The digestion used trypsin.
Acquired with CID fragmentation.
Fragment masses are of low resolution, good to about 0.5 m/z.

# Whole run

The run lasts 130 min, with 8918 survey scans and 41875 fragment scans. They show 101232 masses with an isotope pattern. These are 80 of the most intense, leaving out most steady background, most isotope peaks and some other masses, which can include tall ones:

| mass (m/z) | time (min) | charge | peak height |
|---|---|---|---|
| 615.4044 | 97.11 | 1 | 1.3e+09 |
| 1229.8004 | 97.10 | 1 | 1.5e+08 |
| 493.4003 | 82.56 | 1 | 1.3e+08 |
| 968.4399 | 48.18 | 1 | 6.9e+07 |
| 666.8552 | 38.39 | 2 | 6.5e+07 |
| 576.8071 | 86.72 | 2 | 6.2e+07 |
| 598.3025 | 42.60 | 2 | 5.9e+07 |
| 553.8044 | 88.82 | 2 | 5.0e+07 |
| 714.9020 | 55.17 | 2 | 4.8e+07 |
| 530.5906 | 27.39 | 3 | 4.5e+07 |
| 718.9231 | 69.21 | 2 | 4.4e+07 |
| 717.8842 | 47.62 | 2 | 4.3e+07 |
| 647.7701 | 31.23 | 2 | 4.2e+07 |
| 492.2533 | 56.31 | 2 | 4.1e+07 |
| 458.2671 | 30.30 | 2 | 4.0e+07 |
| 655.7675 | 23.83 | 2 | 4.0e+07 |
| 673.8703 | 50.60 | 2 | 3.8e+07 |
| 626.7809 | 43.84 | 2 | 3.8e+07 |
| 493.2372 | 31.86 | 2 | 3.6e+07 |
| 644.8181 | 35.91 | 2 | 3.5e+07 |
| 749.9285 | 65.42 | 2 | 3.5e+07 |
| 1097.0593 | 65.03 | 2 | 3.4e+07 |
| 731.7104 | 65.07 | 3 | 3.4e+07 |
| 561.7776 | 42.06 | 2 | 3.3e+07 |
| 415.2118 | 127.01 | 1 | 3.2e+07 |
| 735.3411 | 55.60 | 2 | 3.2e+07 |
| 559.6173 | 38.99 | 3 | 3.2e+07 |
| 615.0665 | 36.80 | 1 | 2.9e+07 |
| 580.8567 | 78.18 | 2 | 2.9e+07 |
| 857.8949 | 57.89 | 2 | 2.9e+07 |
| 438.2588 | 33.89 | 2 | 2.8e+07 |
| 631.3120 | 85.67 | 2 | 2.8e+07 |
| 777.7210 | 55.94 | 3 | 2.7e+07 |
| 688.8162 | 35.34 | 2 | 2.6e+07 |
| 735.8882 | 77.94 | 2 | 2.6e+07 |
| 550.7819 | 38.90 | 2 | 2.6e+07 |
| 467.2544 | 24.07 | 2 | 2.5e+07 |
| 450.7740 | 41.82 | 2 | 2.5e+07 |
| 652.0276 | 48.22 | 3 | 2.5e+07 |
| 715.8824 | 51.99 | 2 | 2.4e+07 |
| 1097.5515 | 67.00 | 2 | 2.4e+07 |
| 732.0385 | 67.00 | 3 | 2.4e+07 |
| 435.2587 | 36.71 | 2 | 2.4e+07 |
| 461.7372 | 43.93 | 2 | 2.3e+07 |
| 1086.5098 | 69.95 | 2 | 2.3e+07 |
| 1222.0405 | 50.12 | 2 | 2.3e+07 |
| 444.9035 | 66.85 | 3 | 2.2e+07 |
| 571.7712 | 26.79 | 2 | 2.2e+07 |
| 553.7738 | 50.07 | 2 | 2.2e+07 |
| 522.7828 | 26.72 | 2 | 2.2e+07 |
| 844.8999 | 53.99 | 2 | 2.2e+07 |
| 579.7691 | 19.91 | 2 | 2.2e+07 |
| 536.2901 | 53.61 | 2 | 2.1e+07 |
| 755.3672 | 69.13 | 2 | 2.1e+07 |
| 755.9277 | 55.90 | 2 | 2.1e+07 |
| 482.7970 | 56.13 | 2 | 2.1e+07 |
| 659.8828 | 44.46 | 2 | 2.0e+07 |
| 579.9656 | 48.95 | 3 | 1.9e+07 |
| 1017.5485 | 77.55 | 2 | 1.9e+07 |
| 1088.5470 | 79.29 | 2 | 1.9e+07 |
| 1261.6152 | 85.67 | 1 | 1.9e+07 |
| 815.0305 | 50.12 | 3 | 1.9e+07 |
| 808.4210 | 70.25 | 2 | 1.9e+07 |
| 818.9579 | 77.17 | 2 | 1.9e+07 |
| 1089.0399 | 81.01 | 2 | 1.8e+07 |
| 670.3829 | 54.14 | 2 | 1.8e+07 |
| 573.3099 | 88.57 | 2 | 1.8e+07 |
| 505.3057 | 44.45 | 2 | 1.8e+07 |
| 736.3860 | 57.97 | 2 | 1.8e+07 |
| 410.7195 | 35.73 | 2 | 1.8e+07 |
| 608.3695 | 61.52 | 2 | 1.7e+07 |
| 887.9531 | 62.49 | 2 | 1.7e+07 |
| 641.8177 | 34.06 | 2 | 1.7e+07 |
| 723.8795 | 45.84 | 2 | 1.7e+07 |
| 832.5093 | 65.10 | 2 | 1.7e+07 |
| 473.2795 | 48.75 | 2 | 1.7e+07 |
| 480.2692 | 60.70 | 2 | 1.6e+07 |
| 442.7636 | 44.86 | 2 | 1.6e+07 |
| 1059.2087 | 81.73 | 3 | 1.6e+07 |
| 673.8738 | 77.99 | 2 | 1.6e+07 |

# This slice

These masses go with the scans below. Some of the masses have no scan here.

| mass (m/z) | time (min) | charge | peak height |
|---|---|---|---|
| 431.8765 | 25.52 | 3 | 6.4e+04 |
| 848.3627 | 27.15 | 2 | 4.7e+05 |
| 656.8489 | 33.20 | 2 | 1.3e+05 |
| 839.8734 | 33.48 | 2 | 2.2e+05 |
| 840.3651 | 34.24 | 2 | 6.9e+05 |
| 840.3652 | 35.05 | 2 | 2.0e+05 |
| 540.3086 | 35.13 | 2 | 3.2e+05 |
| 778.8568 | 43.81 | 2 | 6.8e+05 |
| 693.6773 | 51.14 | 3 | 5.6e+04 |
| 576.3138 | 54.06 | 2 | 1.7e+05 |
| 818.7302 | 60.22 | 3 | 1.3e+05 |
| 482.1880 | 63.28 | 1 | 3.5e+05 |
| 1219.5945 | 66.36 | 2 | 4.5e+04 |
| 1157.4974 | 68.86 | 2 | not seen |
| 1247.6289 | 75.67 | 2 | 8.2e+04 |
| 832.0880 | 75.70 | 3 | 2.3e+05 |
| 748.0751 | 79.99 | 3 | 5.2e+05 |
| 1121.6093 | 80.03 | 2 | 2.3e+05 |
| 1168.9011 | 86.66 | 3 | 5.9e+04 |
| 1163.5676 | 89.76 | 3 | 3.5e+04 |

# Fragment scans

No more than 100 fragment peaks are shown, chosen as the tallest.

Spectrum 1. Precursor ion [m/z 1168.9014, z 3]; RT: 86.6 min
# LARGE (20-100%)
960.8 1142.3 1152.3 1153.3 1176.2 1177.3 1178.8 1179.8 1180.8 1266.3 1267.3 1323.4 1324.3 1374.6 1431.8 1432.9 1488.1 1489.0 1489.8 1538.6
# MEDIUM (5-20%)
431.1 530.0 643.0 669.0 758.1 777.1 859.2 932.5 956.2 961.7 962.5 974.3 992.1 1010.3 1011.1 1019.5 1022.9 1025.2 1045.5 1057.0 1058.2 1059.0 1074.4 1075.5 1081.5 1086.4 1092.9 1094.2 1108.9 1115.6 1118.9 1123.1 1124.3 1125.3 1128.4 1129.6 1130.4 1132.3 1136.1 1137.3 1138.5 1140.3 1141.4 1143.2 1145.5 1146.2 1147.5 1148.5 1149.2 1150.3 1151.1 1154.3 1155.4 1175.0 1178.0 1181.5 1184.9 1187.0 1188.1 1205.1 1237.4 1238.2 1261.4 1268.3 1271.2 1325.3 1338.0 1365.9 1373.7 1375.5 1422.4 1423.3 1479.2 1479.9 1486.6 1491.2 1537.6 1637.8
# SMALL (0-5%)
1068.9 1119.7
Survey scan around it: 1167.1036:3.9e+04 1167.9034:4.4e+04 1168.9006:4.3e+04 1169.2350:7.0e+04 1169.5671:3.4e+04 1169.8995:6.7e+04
Peaks accounted for:
  932.5 y16++
  960.8 y17++ +G
  1266.3 y23++
  1374.6 y25++ +TD
  1431.8 y26++ +D
  1488.1 y27++ +L
  1537.6 y28++ +V
  431.1 b4
  859.2 b8
  974.3 b9 +D
  1092.9 b20++
  1149.2 b21++ +I
Call: DSDLVLDTDGDPLEVGSEYYIHAAM(ox)LPQVIGR
Certainty: 0.90
Also possible: none in contention

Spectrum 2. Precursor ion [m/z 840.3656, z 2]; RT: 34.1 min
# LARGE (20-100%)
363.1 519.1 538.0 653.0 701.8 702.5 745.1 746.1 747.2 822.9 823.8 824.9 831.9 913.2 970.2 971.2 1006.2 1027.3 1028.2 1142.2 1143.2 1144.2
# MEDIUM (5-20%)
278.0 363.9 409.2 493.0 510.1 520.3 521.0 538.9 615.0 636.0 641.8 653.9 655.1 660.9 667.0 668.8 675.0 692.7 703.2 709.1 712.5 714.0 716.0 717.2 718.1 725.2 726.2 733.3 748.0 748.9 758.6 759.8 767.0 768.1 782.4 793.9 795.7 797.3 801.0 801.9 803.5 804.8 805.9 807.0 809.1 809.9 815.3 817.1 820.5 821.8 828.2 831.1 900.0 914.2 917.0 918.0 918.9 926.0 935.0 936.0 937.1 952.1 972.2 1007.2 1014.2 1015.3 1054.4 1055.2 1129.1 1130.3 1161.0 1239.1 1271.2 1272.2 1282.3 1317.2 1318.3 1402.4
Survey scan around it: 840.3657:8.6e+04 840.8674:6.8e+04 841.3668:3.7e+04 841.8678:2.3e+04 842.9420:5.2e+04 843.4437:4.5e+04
Peaks accounted for:
  363.1 y3 +TDK
  519.1 y5 +GV
  745.1 y7 +PE
  913.2 y9 +PA
  970.2 y10 +G
  1027.3 y11 +G
  1142.2 y12 +N(deam)
  1271.2 y13 +E
  1402.4 y14 +M
  701.8 y14++
  758.6 y15++ +N
  278.0 b2 +YN
  538.0 b4 +ME
  653.0 b5 +N(deam)
  767.0 b7 +GG
  935.0 b9 +PA
  1161.0 b11 +PE
  1317.2 b13 +GV
  952.1 y10-H2O
  521.0 b4-NH3
  636.0 b5-NH3
  748.9 b7-H2O
  917.0 b9-H2O
  918.0 b9-NH3
  1014.2 b10-H2O
  510.1 a4
  831.1 precursor-H2O++
  520.3 y5 iso1
  653.9 b5 iso1
  746.1 y7 iso1
  914.2 y9 iso1
  1028.2 y11 iso1
  1143.2 y12 iso1
  1272.2 y13 iso1
  1318.3 b13 iso1
Call: YNMEN(deam)GGPAPEGVTDK
Certainty: 0.95
Also possible: none in contention

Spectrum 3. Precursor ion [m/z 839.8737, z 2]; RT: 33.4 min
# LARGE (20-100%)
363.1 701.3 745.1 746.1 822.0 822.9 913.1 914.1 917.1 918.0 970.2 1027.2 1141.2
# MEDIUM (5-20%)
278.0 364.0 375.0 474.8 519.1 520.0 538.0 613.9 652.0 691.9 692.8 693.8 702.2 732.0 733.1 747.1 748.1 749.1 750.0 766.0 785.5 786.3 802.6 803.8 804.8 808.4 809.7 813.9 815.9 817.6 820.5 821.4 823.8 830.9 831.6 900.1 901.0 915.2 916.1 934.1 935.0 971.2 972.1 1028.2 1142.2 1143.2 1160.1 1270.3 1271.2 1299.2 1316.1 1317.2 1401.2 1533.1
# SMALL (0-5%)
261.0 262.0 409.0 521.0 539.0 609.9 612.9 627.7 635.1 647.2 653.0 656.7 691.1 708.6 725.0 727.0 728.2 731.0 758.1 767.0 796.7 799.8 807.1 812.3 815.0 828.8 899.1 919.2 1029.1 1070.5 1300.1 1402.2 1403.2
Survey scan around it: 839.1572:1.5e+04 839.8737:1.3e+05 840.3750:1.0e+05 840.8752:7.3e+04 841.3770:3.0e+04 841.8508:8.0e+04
Relative to scan 2, this peptide measures about 0.98 Da lighter. The peaks in common include scan 2's b4, y3, y5, y7, y9, y10, y11 and y14++.
Peaks accounted for:
  363.1 y3 +TDK
  519.1 y5 +GV
  745.1 y7 +PE
  913.1 y9 +PA
  970.2 y10 +G
  1027.2 y11 +G
  1141.2 y12 +N
  1270.3 y13 +E
  701.3 y14++ +M
  278.0 b2 +YN
  409.0 b3 +M
  538.0 b4 +E
  652.0 b5 +N
  766.0 b7 +GG
  934.1 b9 +PA
  1316.1 b13
  728.2 y7-NH3
  261.0 b2-NH3
  635.1 b5-NH3
  691.1 b6-H2O
  691.9 b6-NH3
  749.1 b7-NH3
  916.1 b9-H2O
  917.1 b9-NH3
  830.9 precursor-H2O++
  364.0 y3 iso1
  539.0 b4 iso1
  653.0 b5 iso1
  746.1 y7 iso1
  914.1 y9 iso1
  918.0 b9-NH3 iso1
  935.0 b9 iso1
  971.2 y10 iso1
  1028.2 y11 iso1
  1317.2 b13 iso1
Call: YNMENGGPAPEGVTDK
Certainty: 0.99
Also possible: none in contention

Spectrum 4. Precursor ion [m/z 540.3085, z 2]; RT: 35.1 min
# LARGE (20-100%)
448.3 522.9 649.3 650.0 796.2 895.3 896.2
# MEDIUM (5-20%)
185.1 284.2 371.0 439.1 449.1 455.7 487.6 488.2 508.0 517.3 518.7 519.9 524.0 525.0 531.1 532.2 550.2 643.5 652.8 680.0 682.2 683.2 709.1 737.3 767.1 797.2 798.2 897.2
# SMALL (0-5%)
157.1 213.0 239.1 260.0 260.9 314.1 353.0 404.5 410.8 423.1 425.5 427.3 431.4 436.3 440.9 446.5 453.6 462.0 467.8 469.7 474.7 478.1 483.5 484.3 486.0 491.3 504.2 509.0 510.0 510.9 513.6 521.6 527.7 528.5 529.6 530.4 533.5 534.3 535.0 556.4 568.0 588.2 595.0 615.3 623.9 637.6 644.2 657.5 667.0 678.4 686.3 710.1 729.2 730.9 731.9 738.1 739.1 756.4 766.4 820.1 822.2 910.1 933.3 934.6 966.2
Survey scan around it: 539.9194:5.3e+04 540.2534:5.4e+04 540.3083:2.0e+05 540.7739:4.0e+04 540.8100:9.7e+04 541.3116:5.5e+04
Peaks accounted for:
  260.0 y2 +IK
  423.1 y3 +Y
  709.1 y6 +NAT
  796.2 y7 +S
  895.3 y8 +V
  448.3 y8++
  185.1 b2 +LA
  371.0 b4 +VS
  933.3 b9
  353.0 b4-H2O
  531.1 precursor-H2O++
  710.1 y6 iso1
  896.2 y8 iso1
Call: LAVSNATYIK
Certainty: 0.99
Also possible: none in contention

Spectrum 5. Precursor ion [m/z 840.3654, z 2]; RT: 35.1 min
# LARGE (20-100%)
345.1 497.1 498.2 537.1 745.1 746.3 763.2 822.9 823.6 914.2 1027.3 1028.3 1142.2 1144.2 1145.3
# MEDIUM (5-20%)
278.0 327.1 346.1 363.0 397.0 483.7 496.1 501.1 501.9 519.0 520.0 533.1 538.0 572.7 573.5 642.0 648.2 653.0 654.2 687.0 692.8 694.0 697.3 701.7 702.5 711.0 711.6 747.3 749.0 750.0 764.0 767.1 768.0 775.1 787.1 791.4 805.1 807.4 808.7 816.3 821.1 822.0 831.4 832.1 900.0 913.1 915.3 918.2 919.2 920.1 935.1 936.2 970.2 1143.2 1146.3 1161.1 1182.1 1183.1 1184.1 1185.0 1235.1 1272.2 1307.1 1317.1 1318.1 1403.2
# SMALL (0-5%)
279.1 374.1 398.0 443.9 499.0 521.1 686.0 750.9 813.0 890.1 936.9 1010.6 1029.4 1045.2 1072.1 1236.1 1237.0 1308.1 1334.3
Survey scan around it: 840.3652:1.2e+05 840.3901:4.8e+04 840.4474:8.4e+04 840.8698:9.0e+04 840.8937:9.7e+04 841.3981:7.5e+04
The same precursor as scan 2. Recurring here: scan 2's y3, y5, y7, y9, y10, y11, y12 and y14++.
Peaks accounted for:
  363.0 y3 +TDK
  519.0 y5 +GV
  648.2 y6 +E
  745.1 y7 +P
  816.3 y8 +A
  913.1 y9 +P
  970.2 y10 +G
  1027.3 y11 +G
  1142.2 y12 +N(deam)
  701.7 y14++ +ME
  278.0 b2 +YN
  653.0 b5 +MEN(deam)
  767.1 b7 +GG
  935.1 b9 +PA
  1161.1 b11 +PE
  443.9 y4-H2O
  501.1 y5-H2O
  520.0 b4-H2O
  749.0 b7-H2O
  918.2 b9-NH3
  1144.2 b11-NH3
  831.4 precursor-H2O++
  936.2 b9 iso1
  1028.3 y11 iso1
  1145.3 b11-NH3 iso1
Call: YNMEN(deam)GGPAPEGVTDK
Certainty: 0.98
Also possible: none in contention

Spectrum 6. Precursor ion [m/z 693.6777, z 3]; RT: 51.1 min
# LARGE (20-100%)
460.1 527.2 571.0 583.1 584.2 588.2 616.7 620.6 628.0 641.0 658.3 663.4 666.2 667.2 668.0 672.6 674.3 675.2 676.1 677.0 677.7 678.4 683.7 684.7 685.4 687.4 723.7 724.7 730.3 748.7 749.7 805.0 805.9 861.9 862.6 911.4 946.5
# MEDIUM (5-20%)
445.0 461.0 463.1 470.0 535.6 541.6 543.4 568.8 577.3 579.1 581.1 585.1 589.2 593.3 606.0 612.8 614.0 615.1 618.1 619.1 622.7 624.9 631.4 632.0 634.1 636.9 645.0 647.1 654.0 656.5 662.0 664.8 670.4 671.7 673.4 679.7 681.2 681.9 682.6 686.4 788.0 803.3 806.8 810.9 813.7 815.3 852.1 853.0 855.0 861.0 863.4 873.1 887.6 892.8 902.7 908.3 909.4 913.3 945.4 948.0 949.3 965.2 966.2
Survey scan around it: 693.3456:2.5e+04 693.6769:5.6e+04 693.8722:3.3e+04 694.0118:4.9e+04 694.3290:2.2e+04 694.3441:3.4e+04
Peaks accounted for:
  730.3 y6
  616.7 y10++
  748.7 y12++ +TY
  805.9 y13++ +L
  861.9 y14++ +I
  675.2 b12++
Call: ADAVILTYAC(cam)DRPETLDR
Certainty: 0.99
Also possible: none in contention

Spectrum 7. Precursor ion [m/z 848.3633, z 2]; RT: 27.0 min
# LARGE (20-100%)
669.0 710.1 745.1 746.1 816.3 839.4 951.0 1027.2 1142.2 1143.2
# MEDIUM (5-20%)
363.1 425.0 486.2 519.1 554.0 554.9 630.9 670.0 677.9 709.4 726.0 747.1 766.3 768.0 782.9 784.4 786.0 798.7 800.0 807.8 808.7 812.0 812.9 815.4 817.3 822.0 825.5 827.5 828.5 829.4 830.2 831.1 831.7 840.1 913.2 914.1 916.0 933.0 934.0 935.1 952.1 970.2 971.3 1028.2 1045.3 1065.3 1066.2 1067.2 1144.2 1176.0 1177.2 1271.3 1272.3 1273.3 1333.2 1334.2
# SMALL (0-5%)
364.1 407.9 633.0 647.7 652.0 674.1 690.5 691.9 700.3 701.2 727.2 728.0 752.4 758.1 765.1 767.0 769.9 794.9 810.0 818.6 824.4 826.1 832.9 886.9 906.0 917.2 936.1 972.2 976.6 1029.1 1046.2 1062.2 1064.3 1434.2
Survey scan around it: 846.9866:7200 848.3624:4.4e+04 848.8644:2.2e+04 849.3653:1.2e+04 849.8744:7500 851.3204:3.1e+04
Against scan 2, this peptide measures about 16.00 Da heavier. Recurring here: that scan's y3, y5, y7, y9, y10, y11, y12 and y13. Shifted by that mass: scan 2's b4 to 554.0, b5 to 669.0, b7 to 782.9, b9 to 951.0, b13 to 1333.2.
Peaks accounted for:
  363.1 y3 +TDK
  519.1 y5 +GV
  745.1 y7 +PE
  816.3 y8 +A
  913.2 y9 +P
  970.2 y10 +G
  1027.2 y11 +G
  1142.2 y12 +N(deam)
  1271.3 y13 +E
  425.0 b3 +YNM(ox)
  554.0 b4 +E
  669.0 b5 +N(deam)
  726.0 b6 +G
  782.9 b7 +G
  951.0 b9 +PA
  1333.2 b13
  407.9 b3-NH3
  652.0 b5-NH3
  765.1 b7-H2O
  933.0 b9-H2O
  934.0 b9-NH3
  839.4 precursor-H2O++
  364.1 y3 iso1
  670.0 b5 iso1
  746.1 y7 iso1
  817.3 y8 iso1
  914.1 y9 iso1
  952.1 b9 iso1
  971.3 y10 iso1
  1143.2 y12 iso1
  1272.3 y13 iso1
Call: YNM(ox)EN(deam)GGPAPEGVTDK
Certainty: 0.98
Also possible: none in contention

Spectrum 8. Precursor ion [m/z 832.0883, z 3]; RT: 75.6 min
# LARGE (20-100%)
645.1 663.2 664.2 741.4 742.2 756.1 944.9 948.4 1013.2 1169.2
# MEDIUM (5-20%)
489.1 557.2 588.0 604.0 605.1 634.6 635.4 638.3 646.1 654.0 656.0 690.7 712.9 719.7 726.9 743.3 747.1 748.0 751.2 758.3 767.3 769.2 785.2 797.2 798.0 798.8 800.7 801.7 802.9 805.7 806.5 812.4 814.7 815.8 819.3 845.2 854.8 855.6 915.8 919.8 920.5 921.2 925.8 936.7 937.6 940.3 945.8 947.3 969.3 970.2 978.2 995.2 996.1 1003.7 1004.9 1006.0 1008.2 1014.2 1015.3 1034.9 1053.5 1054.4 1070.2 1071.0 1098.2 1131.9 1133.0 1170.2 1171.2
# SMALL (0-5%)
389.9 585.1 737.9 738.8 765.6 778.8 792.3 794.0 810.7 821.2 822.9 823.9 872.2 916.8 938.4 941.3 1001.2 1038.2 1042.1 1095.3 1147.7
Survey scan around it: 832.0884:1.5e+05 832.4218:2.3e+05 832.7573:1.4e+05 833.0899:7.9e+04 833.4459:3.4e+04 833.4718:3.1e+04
Peaks accounted for:
  588.0 y5
  645.1 y6 +G
  758.3 y7 +I
  845.2 y8 +S
  1008.2 y9 +Y
  634.6 y11++ +PY
  663.2 y12++ +G
  712.9 y13++ +V
  741.4 y14++ +G
  798.0 y15++ +I
  855.6 y16++ +D
  919.8 y17++ +E
  656.0 b6
  785.2 b7 +E
  1013.2 b9 +DI
  1070.2 b10 +G
  1169.2 b11 +V
  1131.9 b21++
  995.2 b9-H2O
  944.9 b18-H2O++
  646.1 y6 iso1
  1014.2 b9 iso1
  1170.2 b11 iso1
Call: SINIEVEDIGVGPYYSIGEQVGR
Certainty: 0.99
Also possible: none in contention

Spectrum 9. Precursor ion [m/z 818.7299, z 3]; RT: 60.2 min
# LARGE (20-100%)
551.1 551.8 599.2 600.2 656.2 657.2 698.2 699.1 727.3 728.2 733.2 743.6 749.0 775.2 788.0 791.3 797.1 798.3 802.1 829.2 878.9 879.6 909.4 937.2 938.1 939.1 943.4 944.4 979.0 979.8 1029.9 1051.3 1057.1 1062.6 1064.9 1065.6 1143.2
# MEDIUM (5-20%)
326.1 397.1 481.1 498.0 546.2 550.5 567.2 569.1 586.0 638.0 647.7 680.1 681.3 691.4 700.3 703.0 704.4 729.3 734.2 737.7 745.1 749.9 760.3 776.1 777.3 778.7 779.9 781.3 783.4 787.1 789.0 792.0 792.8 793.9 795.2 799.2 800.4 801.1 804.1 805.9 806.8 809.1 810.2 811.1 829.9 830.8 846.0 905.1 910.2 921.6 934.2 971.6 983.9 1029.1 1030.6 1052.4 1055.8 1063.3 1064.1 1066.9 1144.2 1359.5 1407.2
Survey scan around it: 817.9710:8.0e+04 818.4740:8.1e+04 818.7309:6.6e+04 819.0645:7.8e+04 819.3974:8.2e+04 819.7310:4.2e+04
Peaks accounted for:
  703.0 y6
  599.2 y10++
  656.2 y11++ +N
  749.0 y13++ +DA
  829.2 y14++ +C(cam)
  878.9 y15++ +V
  943.4 y16++ +E
  979.0 y17++ +A
  1029.9 y18++ +T
  1064.9 y19++ +A
  326.1 b3 +(ac)-ALV
  397.1 b4 +A
  498.0 b5 +T
  569.1 b6 +A
  698.2 b7 +E
  797.1 b8 +V
  1143.2 b11 +C(cam)DA
  481.1 b5-NH3
  680.1 b7-H2O
  551.1 b6-H2O or y9++
  1144.2 b11 iso1
Call: (ac)-ALVATAEVC(cam)DANPHM(ox)IQTGELR
Certainty: 0.99
Also possible: none in contention

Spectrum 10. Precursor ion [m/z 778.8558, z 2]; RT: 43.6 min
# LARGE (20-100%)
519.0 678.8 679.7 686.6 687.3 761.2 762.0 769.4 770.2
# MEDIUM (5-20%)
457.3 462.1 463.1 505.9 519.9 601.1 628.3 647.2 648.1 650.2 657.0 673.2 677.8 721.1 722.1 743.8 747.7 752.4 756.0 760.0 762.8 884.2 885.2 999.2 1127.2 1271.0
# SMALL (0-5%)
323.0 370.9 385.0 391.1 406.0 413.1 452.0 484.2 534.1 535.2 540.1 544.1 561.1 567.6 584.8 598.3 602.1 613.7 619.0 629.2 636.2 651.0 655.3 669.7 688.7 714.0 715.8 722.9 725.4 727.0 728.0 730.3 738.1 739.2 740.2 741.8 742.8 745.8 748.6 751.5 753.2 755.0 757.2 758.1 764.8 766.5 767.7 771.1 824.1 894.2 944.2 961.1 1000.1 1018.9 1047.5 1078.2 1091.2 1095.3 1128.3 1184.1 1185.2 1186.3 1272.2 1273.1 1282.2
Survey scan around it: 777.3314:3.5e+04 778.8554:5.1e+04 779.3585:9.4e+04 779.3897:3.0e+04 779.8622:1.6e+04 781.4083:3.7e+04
Peaks accounted for:
  462.1 y3 +WEK
  561.1 y4 +V
  721.1 y5 +C(cam)
  884.2 y6 +Y
  999.2 y7 +D
  1127.2 y8 +Q
  687.3 y11++ +TSG
  722.1 y12++ +A
  673.2 b7
  1095.3 b10 +YC(cam)V
  540.1 b6-H2O
  769.4 precursor-H2O++
  463.1 y3 iso1
  1000.1 y7 iso1
  1128.3 y8 iso1
Call: IATSGQDYC(cam)VWEK
Certainty: 0.99
Also possible: none in contention

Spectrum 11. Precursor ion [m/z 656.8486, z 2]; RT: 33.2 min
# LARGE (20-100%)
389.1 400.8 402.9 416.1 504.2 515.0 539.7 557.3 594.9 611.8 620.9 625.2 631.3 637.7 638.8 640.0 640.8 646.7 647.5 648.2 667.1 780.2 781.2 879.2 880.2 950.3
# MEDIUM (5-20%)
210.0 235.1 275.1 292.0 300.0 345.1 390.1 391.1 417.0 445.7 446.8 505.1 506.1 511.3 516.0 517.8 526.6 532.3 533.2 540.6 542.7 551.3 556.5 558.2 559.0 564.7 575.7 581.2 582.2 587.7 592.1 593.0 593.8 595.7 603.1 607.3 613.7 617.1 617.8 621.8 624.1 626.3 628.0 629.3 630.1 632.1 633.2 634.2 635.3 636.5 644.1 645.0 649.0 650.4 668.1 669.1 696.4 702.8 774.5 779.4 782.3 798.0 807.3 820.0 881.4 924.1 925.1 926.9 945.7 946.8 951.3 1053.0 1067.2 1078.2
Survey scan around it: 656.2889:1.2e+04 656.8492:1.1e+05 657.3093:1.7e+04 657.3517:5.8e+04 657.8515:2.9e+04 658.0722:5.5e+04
Peaks accounted for:
  275.1 y2 +KK
  389.1 y3 +N
  504.2 y4 +N(deam)
  667.1 y5 +Y
  780.2 y6 +I
  879.2 y7 +V
  950.3 y8 +A
  511.3 y9++ +A
  539.7 y10++ +G
  235.1 b2 +SF
  292.0 b3 +G
  533.2 b6 +AAV
  924.1 b9 +IYN(deam)
  345.1 b4-H2O
  416.1 b5-H2O
  515.0 b6-H2O
  647.5 precursor-H2O++
  390.1 y3 iso1
  417.0 b5-H2O iso1
  505.1 y4 iso1
  668.1 y5 iso1
  781.2 y6 iso1
  951.3 y8 iso1
Call: SFGAAVIYN(deam)NKK
Certainty: 0.80
Also possible: SFGAAVIYNN(deam)KK (0.20)

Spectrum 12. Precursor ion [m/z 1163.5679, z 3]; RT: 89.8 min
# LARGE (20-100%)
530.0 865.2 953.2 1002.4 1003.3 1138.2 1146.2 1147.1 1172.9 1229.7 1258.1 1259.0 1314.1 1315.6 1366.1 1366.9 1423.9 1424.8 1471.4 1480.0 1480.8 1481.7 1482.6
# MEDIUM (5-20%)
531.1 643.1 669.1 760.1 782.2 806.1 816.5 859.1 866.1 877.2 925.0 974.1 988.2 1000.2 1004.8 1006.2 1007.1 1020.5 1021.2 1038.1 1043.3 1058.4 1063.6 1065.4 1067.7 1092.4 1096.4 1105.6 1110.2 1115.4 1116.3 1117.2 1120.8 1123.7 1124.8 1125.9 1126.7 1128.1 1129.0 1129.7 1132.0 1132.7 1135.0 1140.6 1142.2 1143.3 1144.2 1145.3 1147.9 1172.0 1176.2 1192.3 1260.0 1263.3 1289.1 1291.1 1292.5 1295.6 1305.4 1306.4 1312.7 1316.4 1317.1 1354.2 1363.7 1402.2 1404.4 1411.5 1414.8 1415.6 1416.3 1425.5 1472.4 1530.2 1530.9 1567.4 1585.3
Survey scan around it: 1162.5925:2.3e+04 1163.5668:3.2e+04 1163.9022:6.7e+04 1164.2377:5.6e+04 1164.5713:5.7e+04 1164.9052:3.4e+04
Against scan 1, the neutral mass is about 16.00 Da lighter. The peaks in common include scan 1's b20++. Shifted by that mass, divided by the ion's charge: that scan's y17++ to 953.2, y23++ to 1258.1, y25++ to 1366.1, y26++ to 1423.9, y27++ to 1480.0.
Peaks accounted for:
  953.2 y17++
  1002.4 y18++ +V
  1123.7 y20++ +LE
  1172.0 y21++ +P
  1229.7 y22++ +D
  1258.1 y23++ +G
  1315.6 y24++ +D
  1366.1 y25++ +T
  1423.9 y26++ +D
  1480.0 y27++ +L
  865.2 b17++
  1092.4 b20++ +EYY
  1354.2 b25++
Call: DSDLVLDTDGDPLEVGSEYYIHAAMLPQVIGR
Certainty: 0.99
Also possible: none in contention

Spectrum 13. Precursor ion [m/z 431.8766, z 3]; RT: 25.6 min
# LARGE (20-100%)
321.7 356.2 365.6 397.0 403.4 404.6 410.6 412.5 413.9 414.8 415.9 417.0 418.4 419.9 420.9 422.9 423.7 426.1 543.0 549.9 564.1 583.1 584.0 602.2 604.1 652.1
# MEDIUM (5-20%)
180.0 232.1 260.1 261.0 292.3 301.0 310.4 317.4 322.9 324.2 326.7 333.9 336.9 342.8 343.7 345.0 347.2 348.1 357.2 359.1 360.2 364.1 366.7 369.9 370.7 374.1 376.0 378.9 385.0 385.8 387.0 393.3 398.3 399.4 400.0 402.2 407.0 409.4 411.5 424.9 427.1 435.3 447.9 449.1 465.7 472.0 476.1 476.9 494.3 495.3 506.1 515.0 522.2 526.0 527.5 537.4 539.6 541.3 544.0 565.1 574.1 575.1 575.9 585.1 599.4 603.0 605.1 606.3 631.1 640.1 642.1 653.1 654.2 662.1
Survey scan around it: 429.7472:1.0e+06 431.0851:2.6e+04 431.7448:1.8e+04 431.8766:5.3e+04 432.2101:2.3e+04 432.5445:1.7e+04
Peaks accounted for:
  397.0 y3 +SYK
  583.1 y5 +GE
  292.3 y5++
  365.6 y6++ +M(ox)
  465.7 y8++ +AE
  522.2 y9++ +I
  364.1 b3 +IHI
  435.3 b4 +A
  564.1 b5 +E
  356.2 b6++ +M(ox)
  449.1 b8++ +GE
  426.1 precursor-H2O+++
  584.0 y5 iso1
Call: IHIAEM(ox)GESYK
Certainty: 0.98
Also possible: none in contention

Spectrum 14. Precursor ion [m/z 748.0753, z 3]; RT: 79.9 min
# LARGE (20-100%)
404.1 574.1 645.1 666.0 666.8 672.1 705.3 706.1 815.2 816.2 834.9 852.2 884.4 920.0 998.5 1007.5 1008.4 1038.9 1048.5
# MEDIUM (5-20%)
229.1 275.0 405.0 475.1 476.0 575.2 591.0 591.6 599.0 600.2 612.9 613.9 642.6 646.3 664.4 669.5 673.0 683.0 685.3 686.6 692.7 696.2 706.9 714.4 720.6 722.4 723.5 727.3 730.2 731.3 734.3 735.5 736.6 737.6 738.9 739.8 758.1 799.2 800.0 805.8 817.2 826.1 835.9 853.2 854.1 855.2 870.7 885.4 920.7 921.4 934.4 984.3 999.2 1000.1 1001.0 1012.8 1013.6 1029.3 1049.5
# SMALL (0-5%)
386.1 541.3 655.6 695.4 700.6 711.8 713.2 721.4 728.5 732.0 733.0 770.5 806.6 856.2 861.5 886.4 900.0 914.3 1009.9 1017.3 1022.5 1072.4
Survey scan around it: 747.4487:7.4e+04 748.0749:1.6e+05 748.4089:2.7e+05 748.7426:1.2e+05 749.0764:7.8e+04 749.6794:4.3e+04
Peaks accounted for:
  275.0 y3 +GAK
  404.1 y4 +E
  475.1 y5 +A
  574.1 y6 +V
  645.1 y7 +A
  815.2 y9 +GL
  914.3 y10 +V
  695.4 y15++
  1007.5 y22++
  683.0 b7
  714.4 b15++
  799.2 b17++ +GL
  834.9 b18++ +A
  884.4 b19++ +V
  920.0 b20++ +A
  1012.8 b22++ +EG
  1048.5 b23++ +A
  386.1 y4-H2O
  666.0 b7-NH3
  705.3 b15-H2O++
  405.0 y4 iso1
  476.0 y5 iso1
  575.2 y6 iso1
  646.3 y7 iso1
Call: VEPGSNVAVFGLGTVGLAVAEGAK
Certainty: 0.99
Also possible: none in contention

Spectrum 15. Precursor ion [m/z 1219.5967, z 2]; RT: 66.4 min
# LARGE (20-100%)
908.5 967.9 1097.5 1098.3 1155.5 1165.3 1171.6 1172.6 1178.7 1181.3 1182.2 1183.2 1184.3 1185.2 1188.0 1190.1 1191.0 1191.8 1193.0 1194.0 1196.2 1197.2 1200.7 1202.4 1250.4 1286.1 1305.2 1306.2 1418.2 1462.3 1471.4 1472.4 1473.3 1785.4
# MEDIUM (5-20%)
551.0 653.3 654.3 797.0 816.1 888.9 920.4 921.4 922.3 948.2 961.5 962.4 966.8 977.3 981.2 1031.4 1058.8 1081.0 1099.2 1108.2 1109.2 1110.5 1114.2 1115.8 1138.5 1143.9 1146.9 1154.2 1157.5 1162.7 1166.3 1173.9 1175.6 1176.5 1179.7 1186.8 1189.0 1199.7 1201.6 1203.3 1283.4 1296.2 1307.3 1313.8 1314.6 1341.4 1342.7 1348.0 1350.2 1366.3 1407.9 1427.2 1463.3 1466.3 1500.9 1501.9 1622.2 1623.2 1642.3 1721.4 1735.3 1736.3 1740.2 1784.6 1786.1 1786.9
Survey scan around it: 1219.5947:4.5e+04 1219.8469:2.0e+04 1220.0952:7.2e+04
Peaks accounted for: no assignments
Call: (ac)-ALVATAEVC(cam)DANPHMIQTGELR
Certainty: 0.45
Also possible: none in contention

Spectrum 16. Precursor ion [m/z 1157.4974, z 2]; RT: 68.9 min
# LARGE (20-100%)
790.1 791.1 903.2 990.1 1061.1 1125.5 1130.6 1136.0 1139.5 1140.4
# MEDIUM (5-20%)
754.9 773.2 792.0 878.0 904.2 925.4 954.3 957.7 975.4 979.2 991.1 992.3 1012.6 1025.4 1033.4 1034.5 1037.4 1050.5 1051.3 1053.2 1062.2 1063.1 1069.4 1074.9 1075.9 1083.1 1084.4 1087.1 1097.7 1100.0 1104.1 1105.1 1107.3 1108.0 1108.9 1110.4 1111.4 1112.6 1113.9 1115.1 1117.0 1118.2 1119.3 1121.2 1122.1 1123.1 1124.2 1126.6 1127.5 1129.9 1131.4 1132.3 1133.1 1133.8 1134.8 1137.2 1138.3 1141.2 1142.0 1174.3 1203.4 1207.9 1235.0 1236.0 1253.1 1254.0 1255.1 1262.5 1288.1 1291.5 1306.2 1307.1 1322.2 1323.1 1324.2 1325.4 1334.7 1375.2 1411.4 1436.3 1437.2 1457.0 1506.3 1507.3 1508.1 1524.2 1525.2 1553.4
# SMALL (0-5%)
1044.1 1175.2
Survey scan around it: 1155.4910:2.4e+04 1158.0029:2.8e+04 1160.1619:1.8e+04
Peaks accounted for:
  790.1 y6
  903.2 y7 +L
  990.1 y8 +S
  1061.1 y9 +A
  1174.3 y10 +L
  1436.3 y12 +DF
  878.0 b9
  1253.1 b12 +DFL
  1324.2 b13 +A
  1411.4 b14 +S
  1524.2 b15 +L
  1044.1 y9-NH3
  791.1 y6 iso1
  904.2 y7 iso1
  991.1 y8 iso1
  1062.2 y9 iso1
  1175.2 y10 iso1
  1525.2 b15 iso1
Call: TGGPAESYDDFLASLPENDC(cam)R
Certainty: 0.90
Also possible: none in contention

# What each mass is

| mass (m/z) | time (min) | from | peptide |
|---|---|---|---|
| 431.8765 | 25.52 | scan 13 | IHIAEM(ox)GESYK |
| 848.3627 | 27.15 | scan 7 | YNM(ox)EN(deam)GGPAPEGVTDK |
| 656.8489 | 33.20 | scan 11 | SFGAAVIYN(deam)NKK (site uncertain) |
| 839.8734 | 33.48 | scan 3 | YNMENGGPAPEGVTDK |
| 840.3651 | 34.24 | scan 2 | YNMEN(deam)GGPAPEGVTDK |
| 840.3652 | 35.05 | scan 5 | YNMEN(deam)GGPAPEGVTDK |
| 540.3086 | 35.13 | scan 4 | LAVSNATYIK |
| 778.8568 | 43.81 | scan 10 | IATSGQDYC(cam)VWEK |
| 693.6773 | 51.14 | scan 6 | ADAVILTYAC(cam)DRPETLDR |
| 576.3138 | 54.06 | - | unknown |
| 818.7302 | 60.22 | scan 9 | (ac)-ALVATAEVC(cam)DANPHM(ox)IQTGELR |
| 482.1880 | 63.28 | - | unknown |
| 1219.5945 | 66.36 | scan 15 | (ac)-ALVATAEVC(cam)DANPHMIQTGELR (only a guess) |
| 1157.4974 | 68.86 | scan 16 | TGGPAESYDDFLASLPENDC(cam)R |
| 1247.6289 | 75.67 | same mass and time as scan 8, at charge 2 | SINIEVEDIGVGPYYSIGEQVGR |
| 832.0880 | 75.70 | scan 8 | SINIEVEDIGVGPYYSIGEQVGR |
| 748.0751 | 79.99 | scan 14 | VEPGSNVAVFGLGTVGLAVAEGAK |
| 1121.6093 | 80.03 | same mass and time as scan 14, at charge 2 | VEPGSNVAVFGLGTVGLAVAEGAK |
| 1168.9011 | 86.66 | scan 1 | DSDLVLDTDGDPLEVGSEYYIHAAM(ox)LPQVIGR |
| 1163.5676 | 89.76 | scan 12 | DSDLVLDTDGDPLEVGSEYYIHAAMLPQVIGR |